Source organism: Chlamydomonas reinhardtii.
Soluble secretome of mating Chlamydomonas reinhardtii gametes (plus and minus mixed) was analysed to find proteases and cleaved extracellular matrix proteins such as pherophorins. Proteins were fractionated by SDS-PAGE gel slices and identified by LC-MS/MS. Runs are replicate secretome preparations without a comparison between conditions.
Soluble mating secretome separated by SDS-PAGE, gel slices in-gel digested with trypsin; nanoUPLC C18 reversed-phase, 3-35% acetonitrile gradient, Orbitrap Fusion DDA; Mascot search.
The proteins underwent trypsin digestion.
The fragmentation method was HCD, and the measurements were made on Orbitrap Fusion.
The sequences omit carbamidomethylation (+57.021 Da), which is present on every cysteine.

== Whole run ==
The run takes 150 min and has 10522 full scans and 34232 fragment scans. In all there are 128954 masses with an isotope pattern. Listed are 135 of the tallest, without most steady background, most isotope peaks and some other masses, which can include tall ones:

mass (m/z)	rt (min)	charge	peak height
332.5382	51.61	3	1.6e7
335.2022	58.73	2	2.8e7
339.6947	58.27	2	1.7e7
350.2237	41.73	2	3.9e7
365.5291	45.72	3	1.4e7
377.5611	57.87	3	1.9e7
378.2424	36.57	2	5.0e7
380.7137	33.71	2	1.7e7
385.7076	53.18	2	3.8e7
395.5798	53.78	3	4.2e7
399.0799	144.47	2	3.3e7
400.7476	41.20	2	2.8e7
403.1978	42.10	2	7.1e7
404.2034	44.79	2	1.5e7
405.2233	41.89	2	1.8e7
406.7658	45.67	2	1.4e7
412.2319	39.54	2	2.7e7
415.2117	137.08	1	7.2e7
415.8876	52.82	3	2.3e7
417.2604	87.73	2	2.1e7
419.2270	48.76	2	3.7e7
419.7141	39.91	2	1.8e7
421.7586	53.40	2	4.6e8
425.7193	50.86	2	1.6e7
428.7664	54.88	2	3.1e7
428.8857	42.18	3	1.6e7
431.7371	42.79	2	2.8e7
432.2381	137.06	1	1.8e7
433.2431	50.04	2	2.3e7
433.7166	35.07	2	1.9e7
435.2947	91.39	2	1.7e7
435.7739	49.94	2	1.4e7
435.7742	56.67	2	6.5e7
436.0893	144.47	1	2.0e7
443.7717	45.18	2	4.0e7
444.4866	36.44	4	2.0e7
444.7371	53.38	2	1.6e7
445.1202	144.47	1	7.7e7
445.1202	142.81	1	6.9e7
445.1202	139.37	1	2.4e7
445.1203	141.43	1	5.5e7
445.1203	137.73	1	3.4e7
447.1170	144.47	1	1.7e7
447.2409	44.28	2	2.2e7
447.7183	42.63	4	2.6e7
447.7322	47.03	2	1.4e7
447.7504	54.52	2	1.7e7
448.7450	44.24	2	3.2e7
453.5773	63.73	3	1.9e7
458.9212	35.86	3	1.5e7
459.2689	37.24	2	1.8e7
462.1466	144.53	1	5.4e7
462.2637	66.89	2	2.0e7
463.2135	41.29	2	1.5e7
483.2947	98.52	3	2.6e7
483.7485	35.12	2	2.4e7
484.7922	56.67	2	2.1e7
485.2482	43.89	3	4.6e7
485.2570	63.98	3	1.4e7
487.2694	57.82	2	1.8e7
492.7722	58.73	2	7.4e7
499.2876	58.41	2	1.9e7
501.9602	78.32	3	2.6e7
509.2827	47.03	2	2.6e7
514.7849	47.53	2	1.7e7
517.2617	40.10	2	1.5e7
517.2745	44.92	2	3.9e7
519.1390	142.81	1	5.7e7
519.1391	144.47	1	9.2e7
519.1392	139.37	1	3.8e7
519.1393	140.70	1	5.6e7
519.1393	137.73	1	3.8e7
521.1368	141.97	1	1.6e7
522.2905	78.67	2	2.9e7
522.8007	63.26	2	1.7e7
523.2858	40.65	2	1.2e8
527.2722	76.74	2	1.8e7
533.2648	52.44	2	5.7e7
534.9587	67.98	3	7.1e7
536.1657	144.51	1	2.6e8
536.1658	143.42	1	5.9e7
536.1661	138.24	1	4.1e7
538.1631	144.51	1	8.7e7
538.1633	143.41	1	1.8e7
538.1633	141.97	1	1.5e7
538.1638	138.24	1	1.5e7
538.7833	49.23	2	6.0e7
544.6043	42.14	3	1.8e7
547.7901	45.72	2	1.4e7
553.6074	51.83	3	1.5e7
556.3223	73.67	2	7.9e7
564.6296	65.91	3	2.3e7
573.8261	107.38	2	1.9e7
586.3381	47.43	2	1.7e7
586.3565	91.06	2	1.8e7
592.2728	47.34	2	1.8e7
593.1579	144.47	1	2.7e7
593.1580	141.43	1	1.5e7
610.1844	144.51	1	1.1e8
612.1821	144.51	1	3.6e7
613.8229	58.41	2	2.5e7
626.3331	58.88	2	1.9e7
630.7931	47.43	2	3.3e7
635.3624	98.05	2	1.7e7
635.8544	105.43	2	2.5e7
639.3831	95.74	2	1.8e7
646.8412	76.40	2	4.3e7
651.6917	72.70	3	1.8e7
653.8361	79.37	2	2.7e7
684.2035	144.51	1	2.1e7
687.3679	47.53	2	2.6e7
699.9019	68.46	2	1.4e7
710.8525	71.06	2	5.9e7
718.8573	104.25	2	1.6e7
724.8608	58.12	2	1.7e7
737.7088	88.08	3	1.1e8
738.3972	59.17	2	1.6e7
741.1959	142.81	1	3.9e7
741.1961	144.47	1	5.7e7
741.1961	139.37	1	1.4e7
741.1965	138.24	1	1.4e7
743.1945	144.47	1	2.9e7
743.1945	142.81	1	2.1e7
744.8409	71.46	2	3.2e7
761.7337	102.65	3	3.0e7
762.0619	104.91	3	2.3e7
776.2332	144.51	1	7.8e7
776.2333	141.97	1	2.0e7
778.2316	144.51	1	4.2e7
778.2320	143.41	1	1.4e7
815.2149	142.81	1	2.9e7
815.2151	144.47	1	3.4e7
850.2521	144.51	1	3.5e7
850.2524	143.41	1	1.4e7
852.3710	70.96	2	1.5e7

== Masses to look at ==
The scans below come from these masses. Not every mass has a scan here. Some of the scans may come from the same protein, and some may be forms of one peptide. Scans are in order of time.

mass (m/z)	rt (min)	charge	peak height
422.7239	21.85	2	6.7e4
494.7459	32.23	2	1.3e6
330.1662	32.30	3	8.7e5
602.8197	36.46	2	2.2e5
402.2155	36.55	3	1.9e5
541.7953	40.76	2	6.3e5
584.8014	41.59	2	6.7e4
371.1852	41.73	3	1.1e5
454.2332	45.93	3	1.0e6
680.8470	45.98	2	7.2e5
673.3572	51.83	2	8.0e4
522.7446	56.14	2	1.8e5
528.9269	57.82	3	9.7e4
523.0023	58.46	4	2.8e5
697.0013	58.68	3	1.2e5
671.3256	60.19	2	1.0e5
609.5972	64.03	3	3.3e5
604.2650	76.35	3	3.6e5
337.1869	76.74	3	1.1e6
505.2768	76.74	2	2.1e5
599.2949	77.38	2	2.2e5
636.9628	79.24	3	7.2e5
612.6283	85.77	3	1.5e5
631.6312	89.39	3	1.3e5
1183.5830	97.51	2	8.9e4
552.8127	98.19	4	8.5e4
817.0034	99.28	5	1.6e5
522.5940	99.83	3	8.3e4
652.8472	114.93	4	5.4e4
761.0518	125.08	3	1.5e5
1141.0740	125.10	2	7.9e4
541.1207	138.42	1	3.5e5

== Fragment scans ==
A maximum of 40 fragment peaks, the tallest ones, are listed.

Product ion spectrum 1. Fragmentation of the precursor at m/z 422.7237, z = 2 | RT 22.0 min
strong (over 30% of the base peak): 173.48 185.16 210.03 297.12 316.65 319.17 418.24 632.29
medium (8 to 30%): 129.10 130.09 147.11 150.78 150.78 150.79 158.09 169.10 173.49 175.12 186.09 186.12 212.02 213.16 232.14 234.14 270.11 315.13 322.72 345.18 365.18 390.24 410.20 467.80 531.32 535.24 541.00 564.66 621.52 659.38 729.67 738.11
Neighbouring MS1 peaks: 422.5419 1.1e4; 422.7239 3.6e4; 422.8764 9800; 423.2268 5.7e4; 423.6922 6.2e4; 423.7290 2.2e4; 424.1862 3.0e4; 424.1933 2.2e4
Assignment: LVPGDESK
Assignment confidence: likely, 75%
Assignments: 129.10 (y1-H2O+), 130.09 (y1-NH3+), 147.11 (y1+), 185.16 (a2+), 213.16 (b2+), 234.14 (y2+), 270.11 (PGD internal), 316.65 (y6++), 345.18 (y3-H2O+), 535.24 (y5+), 632.29 (y6+)
Probable co-eluting peptide: EGQLVSGR (2+, m/z 423.23): 175.12 (y1+), 232.14 (y2+), 315.13 (b3+), 319.17 (y3+), 418.24 (y4+), 531.32 (y5+), 659.38 (y6+)

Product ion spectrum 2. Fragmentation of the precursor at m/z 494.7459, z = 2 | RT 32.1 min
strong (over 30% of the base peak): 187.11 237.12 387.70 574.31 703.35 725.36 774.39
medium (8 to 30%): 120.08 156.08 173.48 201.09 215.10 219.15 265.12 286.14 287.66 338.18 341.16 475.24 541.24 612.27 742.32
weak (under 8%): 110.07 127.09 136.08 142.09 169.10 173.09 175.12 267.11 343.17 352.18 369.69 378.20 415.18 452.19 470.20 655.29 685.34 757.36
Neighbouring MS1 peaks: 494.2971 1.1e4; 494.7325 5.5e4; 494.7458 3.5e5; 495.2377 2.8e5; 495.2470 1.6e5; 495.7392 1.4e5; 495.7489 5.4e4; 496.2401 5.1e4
Assignment: DVAEVHYR
Assignment confidence: confident, 99%
Assignments: 110.07 (H immonium), 136.08 (Y immonium), 173.09 (AE-CO internal), 175.12 (y1+), 187.11 (a2+), 201.09 (AE internal), 215.10 (b2+), 286.14 (b3+), 287.66 (y4++), 338.18 (y2+), 343.17 (y5-H2O++), 352.18 (y5++), 387.70 (y6++), 415.18 (b4+), 475.24 (y3+), 574.31 (y4+), 685.34 (y5-H2O+), 703.35 (y5+), 757.36 (y6-NH3+), 774.39 (y6+)

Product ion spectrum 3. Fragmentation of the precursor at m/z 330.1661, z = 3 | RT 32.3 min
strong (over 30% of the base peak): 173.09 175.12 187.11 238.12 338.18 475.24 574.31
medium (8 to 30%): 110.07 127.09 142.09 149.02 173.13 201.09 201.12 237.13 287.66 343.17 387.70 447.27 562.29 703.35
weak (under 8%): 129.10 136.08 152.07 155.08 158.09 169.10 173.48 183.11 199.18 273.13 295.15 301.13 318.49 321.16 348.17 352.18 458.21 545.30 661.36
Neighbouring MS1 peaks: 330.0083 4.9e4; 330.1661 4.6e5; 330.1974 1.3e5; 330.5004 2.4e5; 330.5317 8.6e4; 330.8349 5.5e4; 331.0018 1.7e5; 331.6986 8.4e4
The same neutral mass as scan 2, in a different charge state and at about the same time. The peaks in common include scan 2's y1+, y2+, y3+, y4+, y4++, y5+, y5++ and y6++.
Assignment: DVAEVHYR
Assignment confidence: confident, 99%
Assignments: 110.07 (H immonium), 136.08 (Y immonium), 158.09 (y1-NH3+), 173.09 (AE-CO internal), 175.12 (y1+), 187.11 (a2+), 201.09 (AE internal), 237.13 (VH internal), 238.12 (y3++), 273.13 (HY-CO internal), 287.66 (y4++), 301.13 (HY internal), 321.16 (y2-NH3+), 338.18 (y2+), 343.17 (y5-H2O++), 352.18 (y5++), 387.70 (y6++), 458.21 (y3-NH3+), 475.24 (y3+), 574.31 (y4+), 703.35 (y5+)

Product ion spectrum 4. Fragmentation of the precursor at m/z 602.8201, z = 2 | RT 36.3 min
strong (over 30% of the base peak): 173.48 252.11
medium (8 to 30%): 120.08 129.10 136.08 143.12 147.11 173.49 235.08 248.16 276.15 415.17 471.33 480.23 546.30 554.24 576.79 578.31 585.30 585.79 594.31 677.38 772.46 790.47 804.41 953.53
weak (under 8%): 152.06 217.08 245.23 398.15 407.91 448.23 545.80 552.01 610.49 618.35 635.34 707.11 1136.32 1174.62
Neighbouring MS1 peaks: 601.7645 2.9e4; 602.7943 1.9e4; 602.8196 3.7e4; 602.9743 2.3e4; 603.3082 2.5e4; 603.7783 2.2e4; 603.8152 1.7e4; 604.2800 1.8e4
Assignment: NHYLVSATATK
Assignment confidence: confident, 99%
Assignments: 129.10 (y1-H2O+), 136.08 (Y immonium), 147.11 (y1+), 235.08 (b2-NH3+), 248.16 (y2+), 252.11 (b2+), 398.15 (b3-NH3+), 415.17 (b3+), 545.80 (y10++), 546.30 (y10++ M+1), 578.31 (y6+), 594.31 (prec-NH3++), 677.38 (y7+), 772.46 (y8-H2O+), 790.47 (y8+), 953.53 (y9+)

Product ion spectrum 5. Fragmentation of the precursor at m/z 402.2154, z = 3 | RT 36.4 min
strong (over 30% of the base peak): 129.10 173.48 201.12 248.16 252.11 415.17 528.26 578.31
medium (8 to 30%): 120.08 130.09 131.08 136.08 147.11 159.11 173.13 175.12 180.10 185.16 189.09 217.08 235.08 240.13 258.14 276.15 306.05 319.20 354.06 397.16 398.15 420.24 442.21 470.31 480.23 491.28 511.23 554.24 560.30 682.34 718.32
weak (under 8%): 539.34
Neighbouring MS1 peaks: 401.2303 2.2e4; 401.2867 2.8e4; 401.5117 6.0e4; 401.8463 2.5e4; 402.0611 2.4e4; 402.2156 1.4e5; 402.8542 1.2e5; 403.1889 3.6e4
Same neutral mass as scan 4, in a different charge state and at about the same time. Recurring here: that scan's b2+, b3+, y1+, y2+ and y6+.
Assignment: NHYLVSATATK
Assignment confidence: confident, 99%
Assignments: 129.10 (y1-H2O+), 130.09 (y1-NH3+), 136.08 (Y immonium), 147.11 (y1+), 235.08 (b2-NH3+), 240.13 (VSA-H2O internal), 248.16 (y2+), 252.11 (b2+), 258.14 (VSA internal), 319.20 (y3+), 397.16 (b3-H2O+), 398.15 (b3-NH3+), 415.17 (b3+), 420.24 (y4+), 491.28 (y5+), 511.23 (b4-NH3+), 528.26 (b4+), 560.30 (y6-H2O+), 578.31 (y6+)

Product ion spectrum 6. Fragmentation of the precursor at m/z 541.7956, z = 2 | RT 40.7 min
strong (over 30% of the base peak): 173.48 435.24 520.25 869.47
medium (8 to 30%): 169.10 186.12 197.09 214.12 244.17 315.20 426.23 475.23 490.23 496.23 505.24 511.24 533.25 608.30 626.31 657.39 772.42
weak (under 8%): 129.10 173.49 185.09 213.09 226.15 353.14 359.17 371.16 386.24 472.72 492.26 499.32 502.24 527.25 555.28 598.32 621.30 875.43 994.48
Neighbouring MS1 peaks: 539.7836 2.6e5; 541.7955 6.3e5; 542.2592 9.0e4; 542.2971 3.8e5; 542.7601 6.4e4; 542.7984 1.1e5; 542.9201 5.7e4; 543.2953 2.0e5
Assignment: VNPDGTLAAPK
Assignment confidence: confident, 99%
Assignments: 129.10 (y1-H2O+), 169.10 (AP internal), 185.09 (PD-CO internal), 186.12 (a2+), 197.09 (b2-NH3+), 213.09 (PD internal), 214.12 (b2+), 226.15 (y2-H2O+), 244.17 (y2+), 315.20 (y3+), 371.16 (PDGT internal), 386.24 (y4+), 426.23 (y9-H2O++), 435.24 (y9++), 492.26 (y10++), 499.32 (y5+), 555.28 (PDGTLA internal), 657.39 (y7+), 772.42 (y8+), 869.47 (y9+)

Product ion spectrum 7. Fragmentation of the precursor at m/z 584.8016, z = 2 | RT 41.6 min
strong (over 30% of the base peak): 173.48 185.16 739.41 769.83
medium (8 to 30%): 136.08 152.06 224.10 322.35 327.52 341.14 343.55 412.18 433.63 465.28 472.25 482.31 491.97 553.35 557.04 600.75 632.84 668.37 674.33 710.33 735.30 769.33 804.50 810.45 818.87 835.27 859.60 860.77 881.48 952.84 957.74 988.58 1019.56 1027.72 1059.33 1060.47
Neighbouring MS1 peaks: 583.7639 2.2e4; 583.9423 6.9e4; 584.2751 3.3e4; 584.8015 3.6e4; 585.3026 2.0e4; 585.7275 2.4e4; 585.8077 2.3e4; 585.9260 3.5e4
Assignment: ESAAAADAPPLR
Assignment confidence: confident, 99%
Assignments: 341.14 (b4-H2O+), 412.18 (b5-H2O+), 465.28 (y4-NH3+), 482.31 (y4+), 553.35 (y5+), 668.37 (y6+), 739.41 (y7+), 810.45 (y8+), 881.48 (y9+)

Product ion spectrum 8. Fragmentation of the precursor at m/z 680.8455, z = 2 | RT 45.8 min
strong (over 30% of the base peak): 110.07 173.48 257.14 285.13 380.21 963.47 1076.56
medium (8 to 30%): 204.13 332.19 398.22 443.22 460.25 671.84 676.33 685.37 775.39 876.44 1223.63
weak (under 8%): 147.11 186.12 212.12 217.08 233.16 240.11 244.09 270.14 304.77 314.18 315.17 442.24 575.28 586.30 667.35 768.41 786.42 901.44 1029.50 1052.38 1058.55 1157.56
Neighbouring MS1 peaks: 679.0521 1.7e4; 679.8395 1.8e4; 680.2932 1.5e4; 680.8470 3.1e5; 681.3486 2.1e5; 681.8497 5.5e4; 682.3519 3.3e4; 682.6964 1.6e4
Assignment: HFLSTVTDQQGK
Assignment confidence: confident, 99%
Assignments: 110.07 (H immonium), 147.11 (y1+), 186.12 (y2-H2O+), 204.13 (y2+), 217.08 (TD internal), 244.09 (DQ internal), 257.14 (a2+), 285.13 (b2+), 314.18 (y3-H2O+), 315.17 (y3-NH3+), 332.19 (y3+), 380.21 (b3-H2O+), 398.22 (b3+), 442.24 (y4-H2O+), 443.22 (y4-NH3+), 460.25 (y4+), 575.28 (y5+), 586.30 (b5+), 667.35 (b6-H2O+), 671.84 (prec-H2O++), 676.33 (y6+), 685.37 (b6+), 768.41 (b7-H2O+), 775.39 (y7+), 786.42 (b7+), 876.44 (y8+), 901.44 (b8+), 963.47 (y9+), 1029.50 (b9+), 1058.55 (y10-H2O+), 1076.56 (y10+), 1157.56 (b10+), 1223.63 (y11+)

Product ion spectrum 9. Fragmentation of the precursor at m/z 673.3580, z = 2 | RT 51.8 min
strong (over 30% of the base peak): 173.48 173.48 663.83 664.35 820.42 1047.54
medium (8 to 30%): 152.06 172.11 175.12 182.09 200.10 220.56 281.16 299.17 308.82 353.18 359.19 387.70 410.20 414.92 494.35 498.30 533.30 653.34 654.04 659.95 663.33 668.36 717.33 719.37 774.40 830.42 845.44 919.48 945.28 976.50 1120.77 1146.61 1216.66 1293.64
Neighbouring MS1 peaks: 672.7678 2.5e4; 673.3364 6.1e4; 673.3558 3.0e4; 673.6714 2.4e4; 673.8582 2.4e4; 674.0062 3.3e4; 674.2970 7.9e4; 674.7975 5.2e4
Assignment: QAVAGVTADSASLR
Assignment confidence: confident, 99%
Assignments: 172.11 (a2+), 175.12 (y1+), 182.09 (b2-H2O+), 200.10 (b2+), 281.16 (b3-H2O+), 299.17 (b3+), 353.18 (b4-NH3+), 359.19 (SASL internal), 410.20 (b5-NH3+), 533.30 (y5+), 664.35 (prec-H2O++), 719.37 (y7+), 820.42 (y8+), 919.48 (y9+), 976.50 (y10+), 1047.54 (y11+), 1146.61 (y12+)

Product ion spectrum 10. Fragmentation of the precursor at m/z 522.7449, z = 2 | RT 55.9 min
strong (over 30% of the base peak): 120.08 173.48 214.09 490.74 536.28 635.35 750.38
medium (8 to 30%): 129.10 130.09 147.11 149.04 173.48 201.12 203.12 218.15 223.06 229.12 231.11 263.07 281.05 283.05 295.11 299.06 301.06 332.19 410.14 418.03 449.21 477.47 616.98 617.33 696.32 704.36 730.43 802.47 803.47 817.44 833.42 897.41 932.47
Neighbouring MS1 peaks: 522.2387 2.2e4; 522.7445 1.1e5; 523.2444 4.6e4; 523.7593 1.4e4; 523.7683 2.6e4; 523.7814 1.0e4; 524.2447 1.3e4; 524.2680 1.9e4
Assignment: FM[+15.9949]DVGFNAK
Assignment confidence: confident, 99%
Assignments: 120.08 (F immonium), 129.10 (y1-H2O+), 130.09 (y1-NH3+), 147.11 (y1+), 201.12 (y2-NH3+), 218.15 (y2+), 231.11 (b2-CH4SO+), 263.07 (M[+15.9949]D internal), 295.11 (b2+), 332.19 (y3+), 410.14 (b3+), 449.21 (y8++), 490.74 (prec-CH4SO++), 536.28 (y5+), 635.35 (y6+), 750.38 (y7+), 833.42 (y8-CH4SO+), 897.41 (y8+)

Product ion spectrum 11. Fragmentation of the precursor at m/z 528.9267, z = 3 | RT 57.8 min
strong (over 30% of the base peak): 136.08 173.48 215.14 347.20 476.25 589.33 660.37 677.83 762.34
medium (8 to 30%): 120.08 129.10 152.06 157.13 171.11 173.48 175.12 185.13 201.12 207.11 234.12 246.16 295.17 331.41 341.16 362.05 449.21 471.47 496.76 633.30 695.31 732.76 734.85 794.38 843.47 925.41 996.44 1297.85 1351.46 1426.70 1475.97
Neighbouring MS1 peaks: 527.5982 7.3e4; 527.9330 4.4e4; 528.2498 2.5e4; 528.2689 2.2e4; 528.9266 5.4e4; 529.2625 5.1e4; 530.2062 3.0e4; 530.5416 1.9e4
Assignment: DKFAGGGEYALETAR
Assignment confidence: confident, 98%
Assignments: 120.08 (F immonium), 136.08 (Y immonium), 157.13 (AL-CO internal), 175.12 (y1+), 185.13 (AL internal), 246.16 (y2+), 295.17 (y5++), 347.20 (y3+), 476.25 (y4+), 589.33 (y5+), 633.30 (b7+), 660.37 (y6+), 762.34 (b8+), 925.41 (b9+), 996.44 (b10+)

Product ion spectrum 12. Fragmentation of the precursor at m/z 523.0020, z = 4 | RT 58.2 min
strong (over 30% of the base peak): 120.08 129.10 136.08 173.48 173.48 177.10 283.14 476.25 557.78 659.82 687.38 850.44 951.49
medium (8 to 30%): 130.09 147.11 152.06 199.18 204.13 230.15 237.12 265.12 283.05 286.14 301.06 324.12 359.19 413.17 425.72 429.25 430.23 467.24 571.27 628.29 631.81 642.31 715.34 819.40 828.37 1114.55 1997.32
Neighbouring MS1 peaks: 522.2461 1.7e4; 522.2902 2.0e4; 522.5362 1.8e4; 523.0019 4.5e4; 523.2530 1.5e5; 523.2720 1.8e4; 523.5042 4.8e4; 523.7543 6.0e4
Assignment: TKEPDAEGFYTYTRPEGK
Assignment confidence: confident, 99%
Assignments: 120.08 (F immonium), 129.10 (y1-H2O+), 130.09 (y1-NH3+), 136.08 (Y immonium), 147.11 (y1+), 204.13 (y2+), 230.15 (b2+), 237.12 (YT-CO internal), 265.12 (YT internal), 286.14 (b5++), 359.19 (b3+), 413.17 (EPDA internal), 425.72 (y7++), 430.23 (y4+), 467.24 (y8-H2O++), 476.25 (y8++), 557.78 (y9++), 571.27 (b5+), 642.31 (b6+), 659.82 (y11++), 687.38 (y6+), 715.34 (y12-H2O++), 828.37 (b8+), 850.44 (y7+), 951.49 (y8+), 1114.55 (y9+)

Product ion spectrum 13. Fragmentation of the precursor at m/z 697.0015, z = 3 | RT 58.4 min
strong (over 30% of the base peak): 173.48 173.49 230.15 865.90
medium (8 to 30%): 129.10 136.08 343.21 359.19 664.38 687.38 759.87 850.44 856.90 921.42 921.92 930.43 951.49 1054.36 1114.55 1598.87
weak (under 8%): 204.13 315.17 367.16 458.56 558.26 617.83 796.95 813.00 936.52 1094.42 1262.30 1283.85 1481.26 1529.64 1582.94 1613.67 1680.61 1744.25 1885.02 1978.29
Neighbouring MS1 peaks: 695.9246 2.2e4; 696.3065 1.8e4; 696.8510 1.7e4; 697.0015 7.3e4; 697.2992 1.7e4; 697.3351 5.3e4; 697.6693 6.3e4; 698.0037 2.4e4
Same neutral mass as scan 12, in a different charge state and at about the same time. Shared peaks include scan 12's b2+, b3+, y2+, y6+, y7+, y8+ and y9+.
Assignment: TKEPDAEGFYTYTRPEGK
Assignment confidence: probable, 90%
Assignments: 129.10 (y1-H2O+), 136.08 (Y immonium), 204.13 (y2+), 230.15 (b2+), 315.17 (y3-H2O+), 359.19 (b3+), 687.38 (y6+), 759.87 (y13++), 850.44 (y7+), 856.90 (y15-H2O++), 865.90 (y15++), 921.42 (y16-H2O++), 921.92 (y16-H2O++ M+1), 930.43 (y16++), 951.49 (y8+), 1114.55 (y9+)

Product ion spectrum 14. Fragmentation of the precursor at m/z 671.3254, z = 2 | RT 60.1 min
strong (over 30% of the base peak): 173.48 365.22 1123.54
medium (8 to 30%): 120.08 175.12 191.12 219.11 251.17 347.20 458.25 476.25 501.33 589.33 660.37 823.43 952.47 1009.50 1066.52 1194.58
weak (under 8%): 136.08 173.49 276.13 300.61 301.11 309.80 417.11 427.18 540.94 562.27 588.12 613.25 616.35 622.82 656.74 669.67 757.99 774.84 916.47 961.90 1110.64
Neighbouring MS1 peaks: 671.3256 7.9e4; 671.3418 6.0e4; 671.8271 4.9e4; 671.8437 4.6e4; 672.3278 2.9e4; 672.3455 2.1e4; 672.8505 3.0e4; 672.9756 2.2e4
Relative to scan 11, this peptide measures about 243.12 Da lighter. Recurring here: that scan's y1+, y3+, y4+, y5+ and y6+.
Assignment: FAGGGEYALETAR
Assignment confidence: confident, 99%
Assignments: 120.08 (F immonium), 136.08 (Y immonium), 175.12 (y1+), 191.12 (a2+), 219.11 (b2+), 276.13 (b3+), 301.11 (GGGE internal), 347.20 (y3+), 476.25 (y4+), 562.27 (y11++), 589.33 (y5+), 660.37 (y6+), 823.43 (y7+), 952.47 (y8+), 1009.50 (y9+), 1066.52 (y10+), 1123.54 (y11+), 1194.58 (y12+)

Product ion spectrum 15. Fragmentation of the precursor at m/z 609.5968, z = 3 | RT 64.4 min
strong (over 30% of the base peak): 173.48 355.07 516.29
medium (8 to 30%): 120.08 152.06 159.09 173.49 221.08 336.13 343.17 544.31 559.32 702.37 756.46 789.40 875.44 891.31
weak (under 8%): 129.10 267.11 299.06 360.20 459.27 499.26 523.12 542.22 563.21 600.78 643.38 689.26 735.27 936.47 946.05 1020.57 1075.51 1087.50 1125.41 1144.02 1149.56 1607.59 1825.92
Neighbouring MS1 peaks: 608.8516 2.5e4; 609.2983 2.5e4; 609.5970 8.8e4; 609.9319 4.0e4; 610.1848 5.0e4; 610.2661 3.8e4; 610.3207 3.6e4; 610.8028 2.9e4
Assignment: HETSSM[+15.9949]SDFSWGVANR
Assignment confidence: confident, 99%
Assignments: 120.08 (F immonium), 159.09 (W immonium), 267.11 (b2+), 336.13 (b6-H2O++), 343.17 (y3-NH3+), 360.20 (y3+), 459.27 (y4+), 499.26 (y5-NH3+), 516.29 (y5+), 542.22 (b5+), 563.21 (b10++), 689.26 (b6+), 702.37 (y6+), 789.40 (y7+), 891.31 (b8+), 936.47 (y8+), 1125.41 (b10+)

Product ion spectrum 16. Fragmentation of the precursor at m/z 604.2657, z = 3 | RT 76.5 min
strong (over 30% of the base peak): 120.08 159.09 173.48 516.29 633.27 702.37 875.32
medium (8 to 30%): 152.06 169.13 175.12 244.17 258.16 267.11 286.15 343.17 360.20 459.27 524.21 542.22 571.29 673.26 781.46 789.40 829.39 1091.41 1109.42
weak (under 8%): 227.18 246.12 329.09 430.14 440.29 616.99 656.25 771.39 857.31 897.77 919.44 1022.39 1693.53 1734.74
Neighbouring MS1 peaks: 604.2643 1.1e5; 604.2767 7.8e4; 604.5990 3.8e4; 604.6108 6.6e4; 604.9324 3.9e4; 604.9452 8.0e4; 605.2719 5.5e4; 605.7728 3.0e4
Against scan 15, this peptide measures about 15.99 Da lighter. Recurring here: scan 15's b2+, b5+, y3+, y4+, y5+, y6+ and y7+. Shifted by that mass: scan 15's b6+ to 673.26, b8+ to 875.32, b10+ to 1109.42.
Assignment: HETSSMSDFSWGVANR
Assignment confidence: confident, 99%
Assignments: 120.08 (F immonium), 159.09 (W immonium), 175.12 (y1+), 267.11 (b2+), 343.17 (y3-NH3+), 360.20 (y3+), 459.27 (y4+), 516.29 (y5+), 524.21 (b5-H2O+), 542.22 (b5+), 673.26 (b6+), 702.37 (y6+), 771.39 (y7-H2O+), 789.40 (y7+), 857.31 (b8-H2O+), 875.32 (b8+), 919.44 (y8-NH3+), 1022.39 (b9+), 1091.41 (b10-H2O+), 1109.42 (b10+)

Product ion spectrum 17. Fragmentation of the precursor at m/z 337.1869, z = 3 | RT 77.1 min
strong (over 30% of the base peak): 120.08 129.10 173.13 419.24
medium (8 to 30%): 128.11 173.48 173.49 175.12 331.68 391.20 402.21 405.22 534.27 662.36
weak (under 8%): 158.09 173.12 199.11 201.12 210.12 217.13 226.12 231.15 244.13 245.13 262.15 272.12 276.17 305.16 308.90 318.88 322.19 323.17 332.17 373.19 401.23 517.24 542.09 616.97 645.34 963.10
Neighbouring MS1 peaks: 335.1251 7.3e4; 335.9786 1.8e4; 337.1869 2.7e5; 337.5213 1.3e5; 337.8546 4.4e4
Assignment: SIFKDPFR
Assignment confidence: confident, 99%
Assignments: 120.08 (F immonium), 158.09 (y1-NH3+), 173.13 (a2+), 175.12 (y1+), 201.12 (b2+), 210.12 (y3++), 217.13 (PF-CO internal), 244.13 (KD internal), 245.13 (PF internal), 276.17 (FK internal), 305.16 (y2-NH3+), 322.19 (y2+), 323.17 (y5-NH3++), 331.68 (y5++), 391.20 (FKD internal), 401.23 (y3-H2O+), 402.21 (y3-NH3+), 405.22 (y6++), 419.24 (y3+), 517.24 (y4-NH3+), 534.27 (y4+), 645.34 (y5-NH3+), 662.36 (y5+)

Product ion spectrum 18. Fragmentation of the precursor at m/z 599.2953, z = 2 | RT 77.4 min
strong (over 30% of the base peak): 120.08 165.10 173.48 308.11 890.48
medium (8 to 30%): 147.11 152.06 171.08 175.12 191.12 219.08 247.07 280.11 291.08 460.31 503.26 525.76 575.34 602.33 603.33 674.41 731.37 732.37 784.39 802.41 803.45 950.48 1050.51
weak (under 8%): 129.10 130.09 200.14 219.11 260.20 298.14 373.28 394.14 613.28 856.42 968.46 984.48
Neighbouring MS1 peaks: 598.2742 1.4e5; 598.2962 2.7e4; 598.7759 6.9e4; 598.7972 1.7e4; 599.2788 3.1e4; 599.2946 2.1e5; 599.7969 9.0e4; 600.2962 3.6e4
Assignment: FCSEVDSLIK
Assignment confidence: confident, 99%
Assignments: 120.08 (F immonium), 129.10 (y1-H2O+), 130.09 (y1-NH3+), 147.11 (y1+), 260.20 (y2+), 280.11 (a2+), 308.11 (b2+), 373.28 (y3+), 460.31 (y4+), 525.76 (y9++), 575.34 (y5+), 674.41 (y6+), 803.45 (y7+), 890.48 (y8+), 1050.51 (y9+)
Probable co-eluting peptide: DMFAEVGGVDR (2+, m/z 598.27): 175.12 (y1+), 247.07 (b2+), 394.14 (b3+), 503.26 (y5+), 602.33 (y6+), 731.37 (y7+), 802.41 (y8+)

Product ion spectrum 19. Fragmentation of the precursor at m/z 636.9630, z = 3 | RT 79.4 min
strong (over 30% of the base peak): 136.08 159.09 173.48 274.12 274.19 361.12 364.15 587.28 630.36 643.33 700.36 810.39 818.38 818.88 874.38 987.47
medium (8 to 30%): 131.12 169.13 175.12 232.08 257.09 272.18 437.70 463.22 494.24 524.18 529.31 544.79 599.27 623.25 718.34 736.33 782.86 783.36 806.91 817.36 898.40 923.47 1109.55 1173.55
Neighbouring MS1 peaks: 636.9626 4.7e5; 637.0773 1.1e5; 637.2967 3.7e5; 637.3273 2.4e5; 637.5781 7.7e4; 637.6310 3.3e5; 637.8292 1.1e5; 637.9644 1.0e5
Assignment: ICAEYVWIGGSM[+15.9949]HDVR
Assignment confidence: confident, 99%
Assignments: 136.08 (Y immonium), 159.09 (W immonium), 175.12 (y1+), 232.08 (CA internal), 274.12 (b2+), 274.19 (y2+), 361.12 (CAE internal), 364.15 (AEY internal), 437.70 (y8++), 463.22 (AEYV internal), 494.24 (y9++), 524.18 (CAEY internal), 587.28 (y10++), 599.27 (y15+++), 718.34 (y12++), 736.33 (b6+), 782.86 (y13++), 783.36 (y13++ M+1), 810.39 (y8-CH4SO+), 817.36 (y7+), 818.38 (y14++), 818.88 (y14++ M+1), 874.38 (y8+), 898.40 (y15++), 923.47 (y9-CH4SO+), 987.47 (y9+), 1109.55 (y10-CH4SO+), 1173.55 (y10+)

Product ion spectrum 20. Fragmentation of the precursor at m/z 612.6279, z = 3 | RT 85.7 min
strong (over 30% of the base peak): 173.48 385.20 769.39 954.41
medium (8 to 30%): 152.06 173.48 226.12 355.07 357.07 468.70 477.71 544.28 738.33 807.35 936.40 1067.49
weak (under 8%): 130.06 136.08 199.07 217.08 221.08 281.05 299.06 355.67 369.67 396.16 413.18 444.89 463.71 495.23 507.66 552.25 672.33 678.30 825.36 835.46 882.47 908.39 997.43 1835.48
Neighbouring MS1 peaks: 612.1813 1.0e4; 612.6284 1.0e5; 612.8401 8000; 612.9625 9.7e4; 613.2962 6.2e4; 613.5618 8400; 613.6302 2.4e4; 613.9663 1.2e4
Assignment: SGGHGVGWSEIPQYSFK
Assignment confidence: confident, 99%
Assignments: 136.08 (Y immonium), 199.07 (SE-H2O internal), 217.08 (SE internal), 226.12 (PQ internal), 369.67 (b8++), 385.20 (y6++), 396.16 (b5+), 413.18 (b9++), 468.70 (b10-H2O++), 477.71 (b10++), 495.23 (b6+), 544.28 (y4+), 552.25 (b7+), 672.33 (y5+), 738.33 (b8+), 769.39 (y6+), 807.35 (b9-H2O+), 825.36 (b9+), 882.47 (y7+), 936.40 (b10-H2O+), 954.41 (b10+), 1067.49 (b11+)

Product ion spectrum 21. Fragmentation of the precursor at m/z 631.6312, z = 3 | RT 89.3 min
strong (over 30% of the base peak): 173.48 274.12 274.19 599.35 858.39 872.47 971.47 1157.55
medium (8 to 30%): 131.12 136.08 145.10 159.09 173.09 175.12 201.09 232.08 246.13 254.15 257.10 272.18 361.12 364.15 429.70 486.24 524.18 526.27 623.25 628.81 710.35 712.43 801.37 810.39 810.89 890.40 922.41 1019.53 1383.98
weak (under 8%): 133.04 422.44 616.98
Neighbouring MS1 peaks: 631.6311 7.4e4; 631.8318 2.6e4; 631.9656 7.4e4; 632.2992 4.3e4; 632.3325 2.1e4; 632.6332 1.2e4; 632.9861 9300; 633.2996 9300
Relative to scan 19, the neutral mass is about 16.00 Da lighter. Recurring here: that scan's b2+, y1+ and y2+. Moved by the same mass, divided by the ion's charge: scan 19's y7+ to 801.37, y8+ to 858.39, y8++ to 429.70, y9+ to 971.47, y9++ to 486.24.
Assignment: ICAEYVWIGGSMHDVR
Assignment confidence: confident, 99%
Assignments: 133.04 (C(cam) immonium), 136.08 (Y immonium), 159.09 (W immonium), 173.09 (AE-CO internal), 175.12 (y1+), 201.09 (AE internal), 232.08 (CA internal), 246.13 (a2+), 274.12 (b2+), 274.19 (y2+), 361.12 (CAE internal), 364.15 (AEY internal), 429.70 (y8++), 486.24 (y9++), 524.18 (CAEY internal), 526.27 (y4+), 628.81 (y11++), 710.35 (y12++), 801.37 (y7+), 810.39 (y14++), 810.89 (y14++ M+1), 858.39 (y8+), 890.40 (y15++), 922.41 (b7+), 971.47 (y9+), 1157.55 (y10+)

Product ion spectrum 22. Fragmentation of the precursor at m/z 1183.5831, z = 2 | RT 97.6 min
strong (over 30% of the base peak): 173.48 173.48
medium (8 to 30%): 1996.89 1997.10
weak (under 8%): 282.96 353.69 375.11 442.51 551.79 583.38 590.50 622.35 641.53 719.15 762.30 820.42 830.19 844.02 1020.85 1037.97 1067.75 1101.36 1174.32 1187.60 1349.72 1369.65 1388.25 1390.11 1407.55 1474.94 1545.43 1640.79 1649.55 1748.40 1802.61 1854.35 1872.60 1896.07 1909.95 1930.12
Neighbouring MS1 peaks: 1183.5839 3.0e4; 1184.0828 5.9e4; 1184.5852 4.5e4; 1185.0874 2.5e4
Assignment: no reliable match

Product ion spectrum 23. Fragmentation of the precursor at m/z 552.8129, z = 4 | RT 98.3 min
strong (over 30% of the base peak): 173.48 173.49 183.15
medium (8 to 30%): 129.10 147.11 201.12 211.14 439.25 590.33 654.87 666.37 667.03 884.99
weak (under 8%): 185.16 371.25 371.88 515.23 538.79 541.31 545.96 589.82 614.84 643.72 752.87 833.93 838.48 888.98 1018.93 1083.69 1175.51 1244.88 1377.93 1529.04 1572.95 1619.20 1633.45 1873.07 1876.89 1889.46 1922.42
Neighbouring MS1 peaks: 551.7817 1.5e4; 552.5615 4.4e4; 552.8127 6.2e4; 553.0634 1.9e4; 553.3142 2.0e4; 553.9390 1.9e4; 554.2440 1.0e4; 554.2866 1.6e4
Assignment: no reliable match

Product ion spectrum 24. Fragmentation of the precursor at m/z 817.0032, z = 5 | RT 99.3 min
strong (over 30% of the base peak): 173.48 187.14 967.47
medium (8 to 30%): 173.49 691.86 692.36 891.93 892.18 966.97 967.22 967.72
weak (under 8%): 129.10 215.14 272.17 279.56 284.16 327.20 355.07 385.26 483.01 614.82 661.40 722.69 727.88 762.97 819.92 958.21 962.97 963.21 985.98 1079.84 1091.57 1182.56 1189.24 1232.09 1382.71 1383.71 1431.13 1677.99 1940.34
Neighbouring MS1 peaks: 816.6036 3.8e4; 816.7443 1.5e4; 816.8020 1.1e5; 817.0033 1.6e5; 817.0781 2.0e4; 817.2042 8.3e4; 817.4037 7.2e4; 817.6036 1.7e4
Assignment: TLSTIPTKPEDLPHWNYDGSSTGQAPGHDSEVYLIPR isolated at M+2
Assignment confidence: probable, 90%
Assignments: 187.14 (a2+), 215.14 (b2+), 272.17 (y2+), 284.16 (b3-H2O+), 327.20 (PTK internal), 385.26 (y3+), 614.82 (y10++), 661.40 (y5+), 691.86 (y12++), 692.36 (y12++ M+1), 722.69 (b19+++), 819.92 (y15++), 985.98 (y19++), 1079.84 (y29+++), 1091.57 (y9+), 1382.71 (y12+), 1383.71 (y12+ M+1)

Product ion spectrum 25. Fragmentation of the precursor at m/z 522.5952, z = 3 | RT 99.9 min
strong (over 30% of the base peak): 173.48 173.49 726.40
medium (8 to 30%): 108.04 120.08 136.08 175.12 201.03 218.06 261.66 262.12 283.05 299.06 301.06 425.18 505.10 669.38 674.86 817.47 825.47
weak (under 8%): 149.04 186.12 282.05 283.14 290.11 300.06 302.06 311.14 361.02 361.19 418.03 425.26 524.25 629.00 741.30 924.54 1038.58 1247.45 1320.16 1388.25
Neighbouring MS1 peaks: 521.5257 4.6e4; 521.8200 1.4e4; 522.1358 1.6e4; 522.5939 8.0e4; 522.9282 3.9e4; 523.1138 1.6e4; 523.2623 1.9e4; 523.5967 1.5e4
Assignment: GCYFNVVGFPLHR
Assignment confidence: confident, 99%
Assignments: 120.08 (F immonium), 136.08 (Y immonium), 175.12 (y1+), 218.06 (b2+), 261.66 (y4++), 361.19 (FNV internal), 425.18 (YFN internal), 425.26 (y3+), 524.25 (YFNV internal), 669.38 (y5+), 674.86 (y11++), 726.40 (y6+), 741.30 (b6+), 825.47 (y7+), 924.54 (y8+), 1038.58 (y9+)

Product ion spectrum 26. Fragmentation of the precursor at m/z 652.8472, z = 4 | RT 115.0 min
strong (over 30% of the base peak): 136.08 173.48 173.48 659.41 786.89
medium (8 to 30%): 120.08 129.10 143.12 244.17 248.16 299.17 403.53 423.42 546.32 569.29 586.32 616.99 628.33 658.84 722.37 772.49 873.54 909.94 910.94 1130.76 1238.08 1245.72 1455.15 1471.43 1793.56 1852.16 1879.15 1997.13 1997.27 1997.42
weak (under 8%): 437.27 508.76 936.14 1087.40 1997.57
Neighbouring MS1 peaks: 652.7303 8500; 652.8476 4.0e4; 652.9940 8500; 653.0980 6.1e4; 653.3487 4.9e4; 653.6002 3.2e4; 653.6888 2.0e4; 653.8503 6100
Assignment: AKKEEPWFGIEQEYTLLNAITK
Assignment confidence: probable, 90%
Assignments: 120.08 (F immonium), 129.10 (y1-H2O+), 136.08 (Y immonium), 248.16 (y2+), 299.17 (LNA internal), 437.27 (y8++), 508.76 (b8++), 546.32 (y5+), 569.29 (b5-NH3+), 586.32 (b5+), 659.41 (y6+), 722.37 (b12++), 772.49 (y7+), 786.89 (b13++), 873.54 (y8+), 909.94 (b15-H2O++)

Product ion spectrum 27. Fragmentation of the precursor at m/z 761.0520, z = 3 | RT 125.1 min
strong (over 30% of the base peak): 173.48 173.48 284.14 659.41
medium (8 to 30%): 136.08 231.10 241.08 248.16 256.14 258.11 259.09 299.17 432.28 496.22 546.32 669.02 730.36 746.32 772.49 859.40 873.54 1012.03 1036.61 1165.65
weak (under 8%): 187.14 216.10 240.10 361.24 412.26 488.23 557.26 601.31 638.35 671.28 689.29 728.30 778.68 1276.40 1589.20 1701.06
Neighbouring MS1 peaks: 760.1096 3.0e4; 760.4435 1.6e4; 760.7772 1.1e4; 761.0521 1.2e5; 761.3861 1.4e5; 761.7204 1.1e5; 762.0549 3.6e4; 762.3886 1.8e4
Compared with scan 26, the neutral mass is about 327.23 Da lighter. The peaks in common include scan 26's y2+, y5+, y6+, y7+ and y8+. Shifted by that mass: that scan's b5+ to 259.09 (b2+ here).
Assignment: EEPWFGIEQEYTLLNAITK
Assignment confidence: confident, 99%
Assignments: 136.08 (Y immonium), 231.10 (a2+), 240.10 (EQ-H2O internal), 241.08 (b2-H2O+), 248.16 (y2+), 256.14 (PW-CO internal), 258.11 (EQ internal), 259.09 (b2+), 284.14 (PW internal), 299.17 (LNA internal), 361.24 (y3+), 412.26 (LLNA internal), 432.28 (y4+), 488.23 (PWFG internal), 546.32 (y5+), 601.31 (PWFGI internal), 638.35 (y11-H2O++), 659.41 (y6+), 671.28 (b5-H2O+), 689.29 (b5+), 728.30 (b6-H2O+), 730.36 (PWFGIE internal), 746.32 (b6+), 772.49 (y7+), 859.40 (b7+), 873.54 (y8+), 1012.03 (y17++), 1036.61 (y9+), 1165.65 (y10+)

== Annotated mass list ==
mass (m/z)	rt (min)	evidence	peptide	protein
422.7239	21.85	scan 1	LVPGDESK (uncertain)	Chloride conductance regulatory protein ICln (A0A2K3D5B6), if the peptide is right
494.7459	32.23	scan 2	DVAEVHYR	GLN1
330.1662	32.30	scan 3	DVAEVHYR	GLN1
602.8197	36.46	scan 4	NHYLVSATATK	PsbP C-terminal domain-containing protein (A8IXU9)
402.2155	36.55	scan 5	NHYLVSATATK	PsbP C-terminal domain-containing protein (A8IXU9)
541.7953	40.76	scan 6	VNPDGTLAAPK	GLN1
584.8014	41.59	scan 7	ESAAAADAPPLR	AAA+ ATPase domain-containing protein (A0A2K3CVB9)
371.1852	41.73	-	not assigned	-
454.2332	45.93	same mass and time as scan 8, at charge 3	HFLSTVTDQQGK	GLN1
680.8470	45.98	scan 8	HFLSTVTDQQGK	GLN1
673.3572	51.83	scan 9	QAVAGVTADSASLR	AAA+ ATPase domain-containing protein (A0A2K3CVB9)
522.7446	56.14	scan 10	FM[+15.9949]DVGFNAK	PsbP C-terminal domain-containing protein (A8IXU9)
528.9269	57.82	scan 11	DKFAGGGEYALETAR	Maf-like protein (A0A2K3DSC0)
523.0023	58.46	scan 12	TKEPDAEGFYTYTRPEGK	PsbP C-terminal domain-containing protein (A8IXU9)
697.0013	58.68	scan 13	TKEPDAEGFYTYTRPEGK	PsbP C-terminal domain-containing protein (A8IXU9)
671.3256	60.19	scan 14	FAGGGEYALETAR	Maf-like protein (A0A2K3DSC0)
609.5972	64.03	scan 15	HETSSM[+15.9949]SDFSWGVANR	GLN1
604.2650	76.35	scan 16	HETSSMSDFSWGVANR	GLN1
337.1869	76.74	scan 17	SIFKDPFR	GLN1
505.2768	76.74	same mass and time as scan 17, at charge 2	SIFKDPFR	GLN1
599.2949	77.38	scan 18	FCSEVDSLIK	Maf-like protein (A0A2K3DSC0)
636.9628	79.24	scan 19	ICAEYVWIGGSM[+15.9949]HDVR	GLN1
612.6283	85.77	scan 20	SGGHGVGWSEIPQYSFK	PsbP C-terminal domain-containing protein (A8IXU9)
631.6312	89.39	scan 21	ICAEYVWIGGSMHDVR	GLN1
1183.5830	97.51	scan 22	not assigned	-
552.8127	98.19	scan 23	not assigned	-
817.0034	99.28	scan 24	TLSTIPTKPEDLPHWNYDGSSTGQAPGHDSEVYLIPR isolated at M+2	GLN1
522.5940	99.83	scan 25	GCYFNVVGFPLHR	Maf-like protein (A0A2K3DSC0)
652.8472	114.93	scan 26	AKKEEPWFGIEQEYTLLNAITK	GLN1
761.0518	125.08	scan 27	EEPWFGIEQEYTLLNAITK	GLN1
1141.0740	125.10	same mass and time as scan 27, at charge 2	EEPWFGIEQEYTLLNAITK	GLN1
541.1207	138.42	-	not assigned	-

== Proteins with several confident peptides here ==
- Scans 2, 3, 6, 8, 15, 16, 17, 19, 21, 24, 26 and 27: 9 peptides of Glutamine synthetase cytosolic isozyme (GLN1, Q42688). These scans cover residues 26-53, 58-102, 119-129, 146-167, 197-204 and 324-339 of its 382 residues.
- Scans 4, 5, 10, 12, 13 and 20: 4 peptides of PsbP C-terminal domain-containing protein (CHLRE_03g198950v5, A8IXU9). These scans cover residues 83-117, 159-167 and 217-227 of its 262 residues.
- Scans 7 and 9: 2 peptides of AAA+ ATPase domain-containing protein (CHLRE_16g676850v5, A0A2K3CVB9). These scans cover residues 491-502 and 545-558 of its 785 residues.
- Scans 11, 14, 18 and 25: 4 peptides of Maf-like protein (CHLRE_05g243451v5, A0A2K3DSC0). These scans cover residues 48-62 and 188-210 of its 216 residues.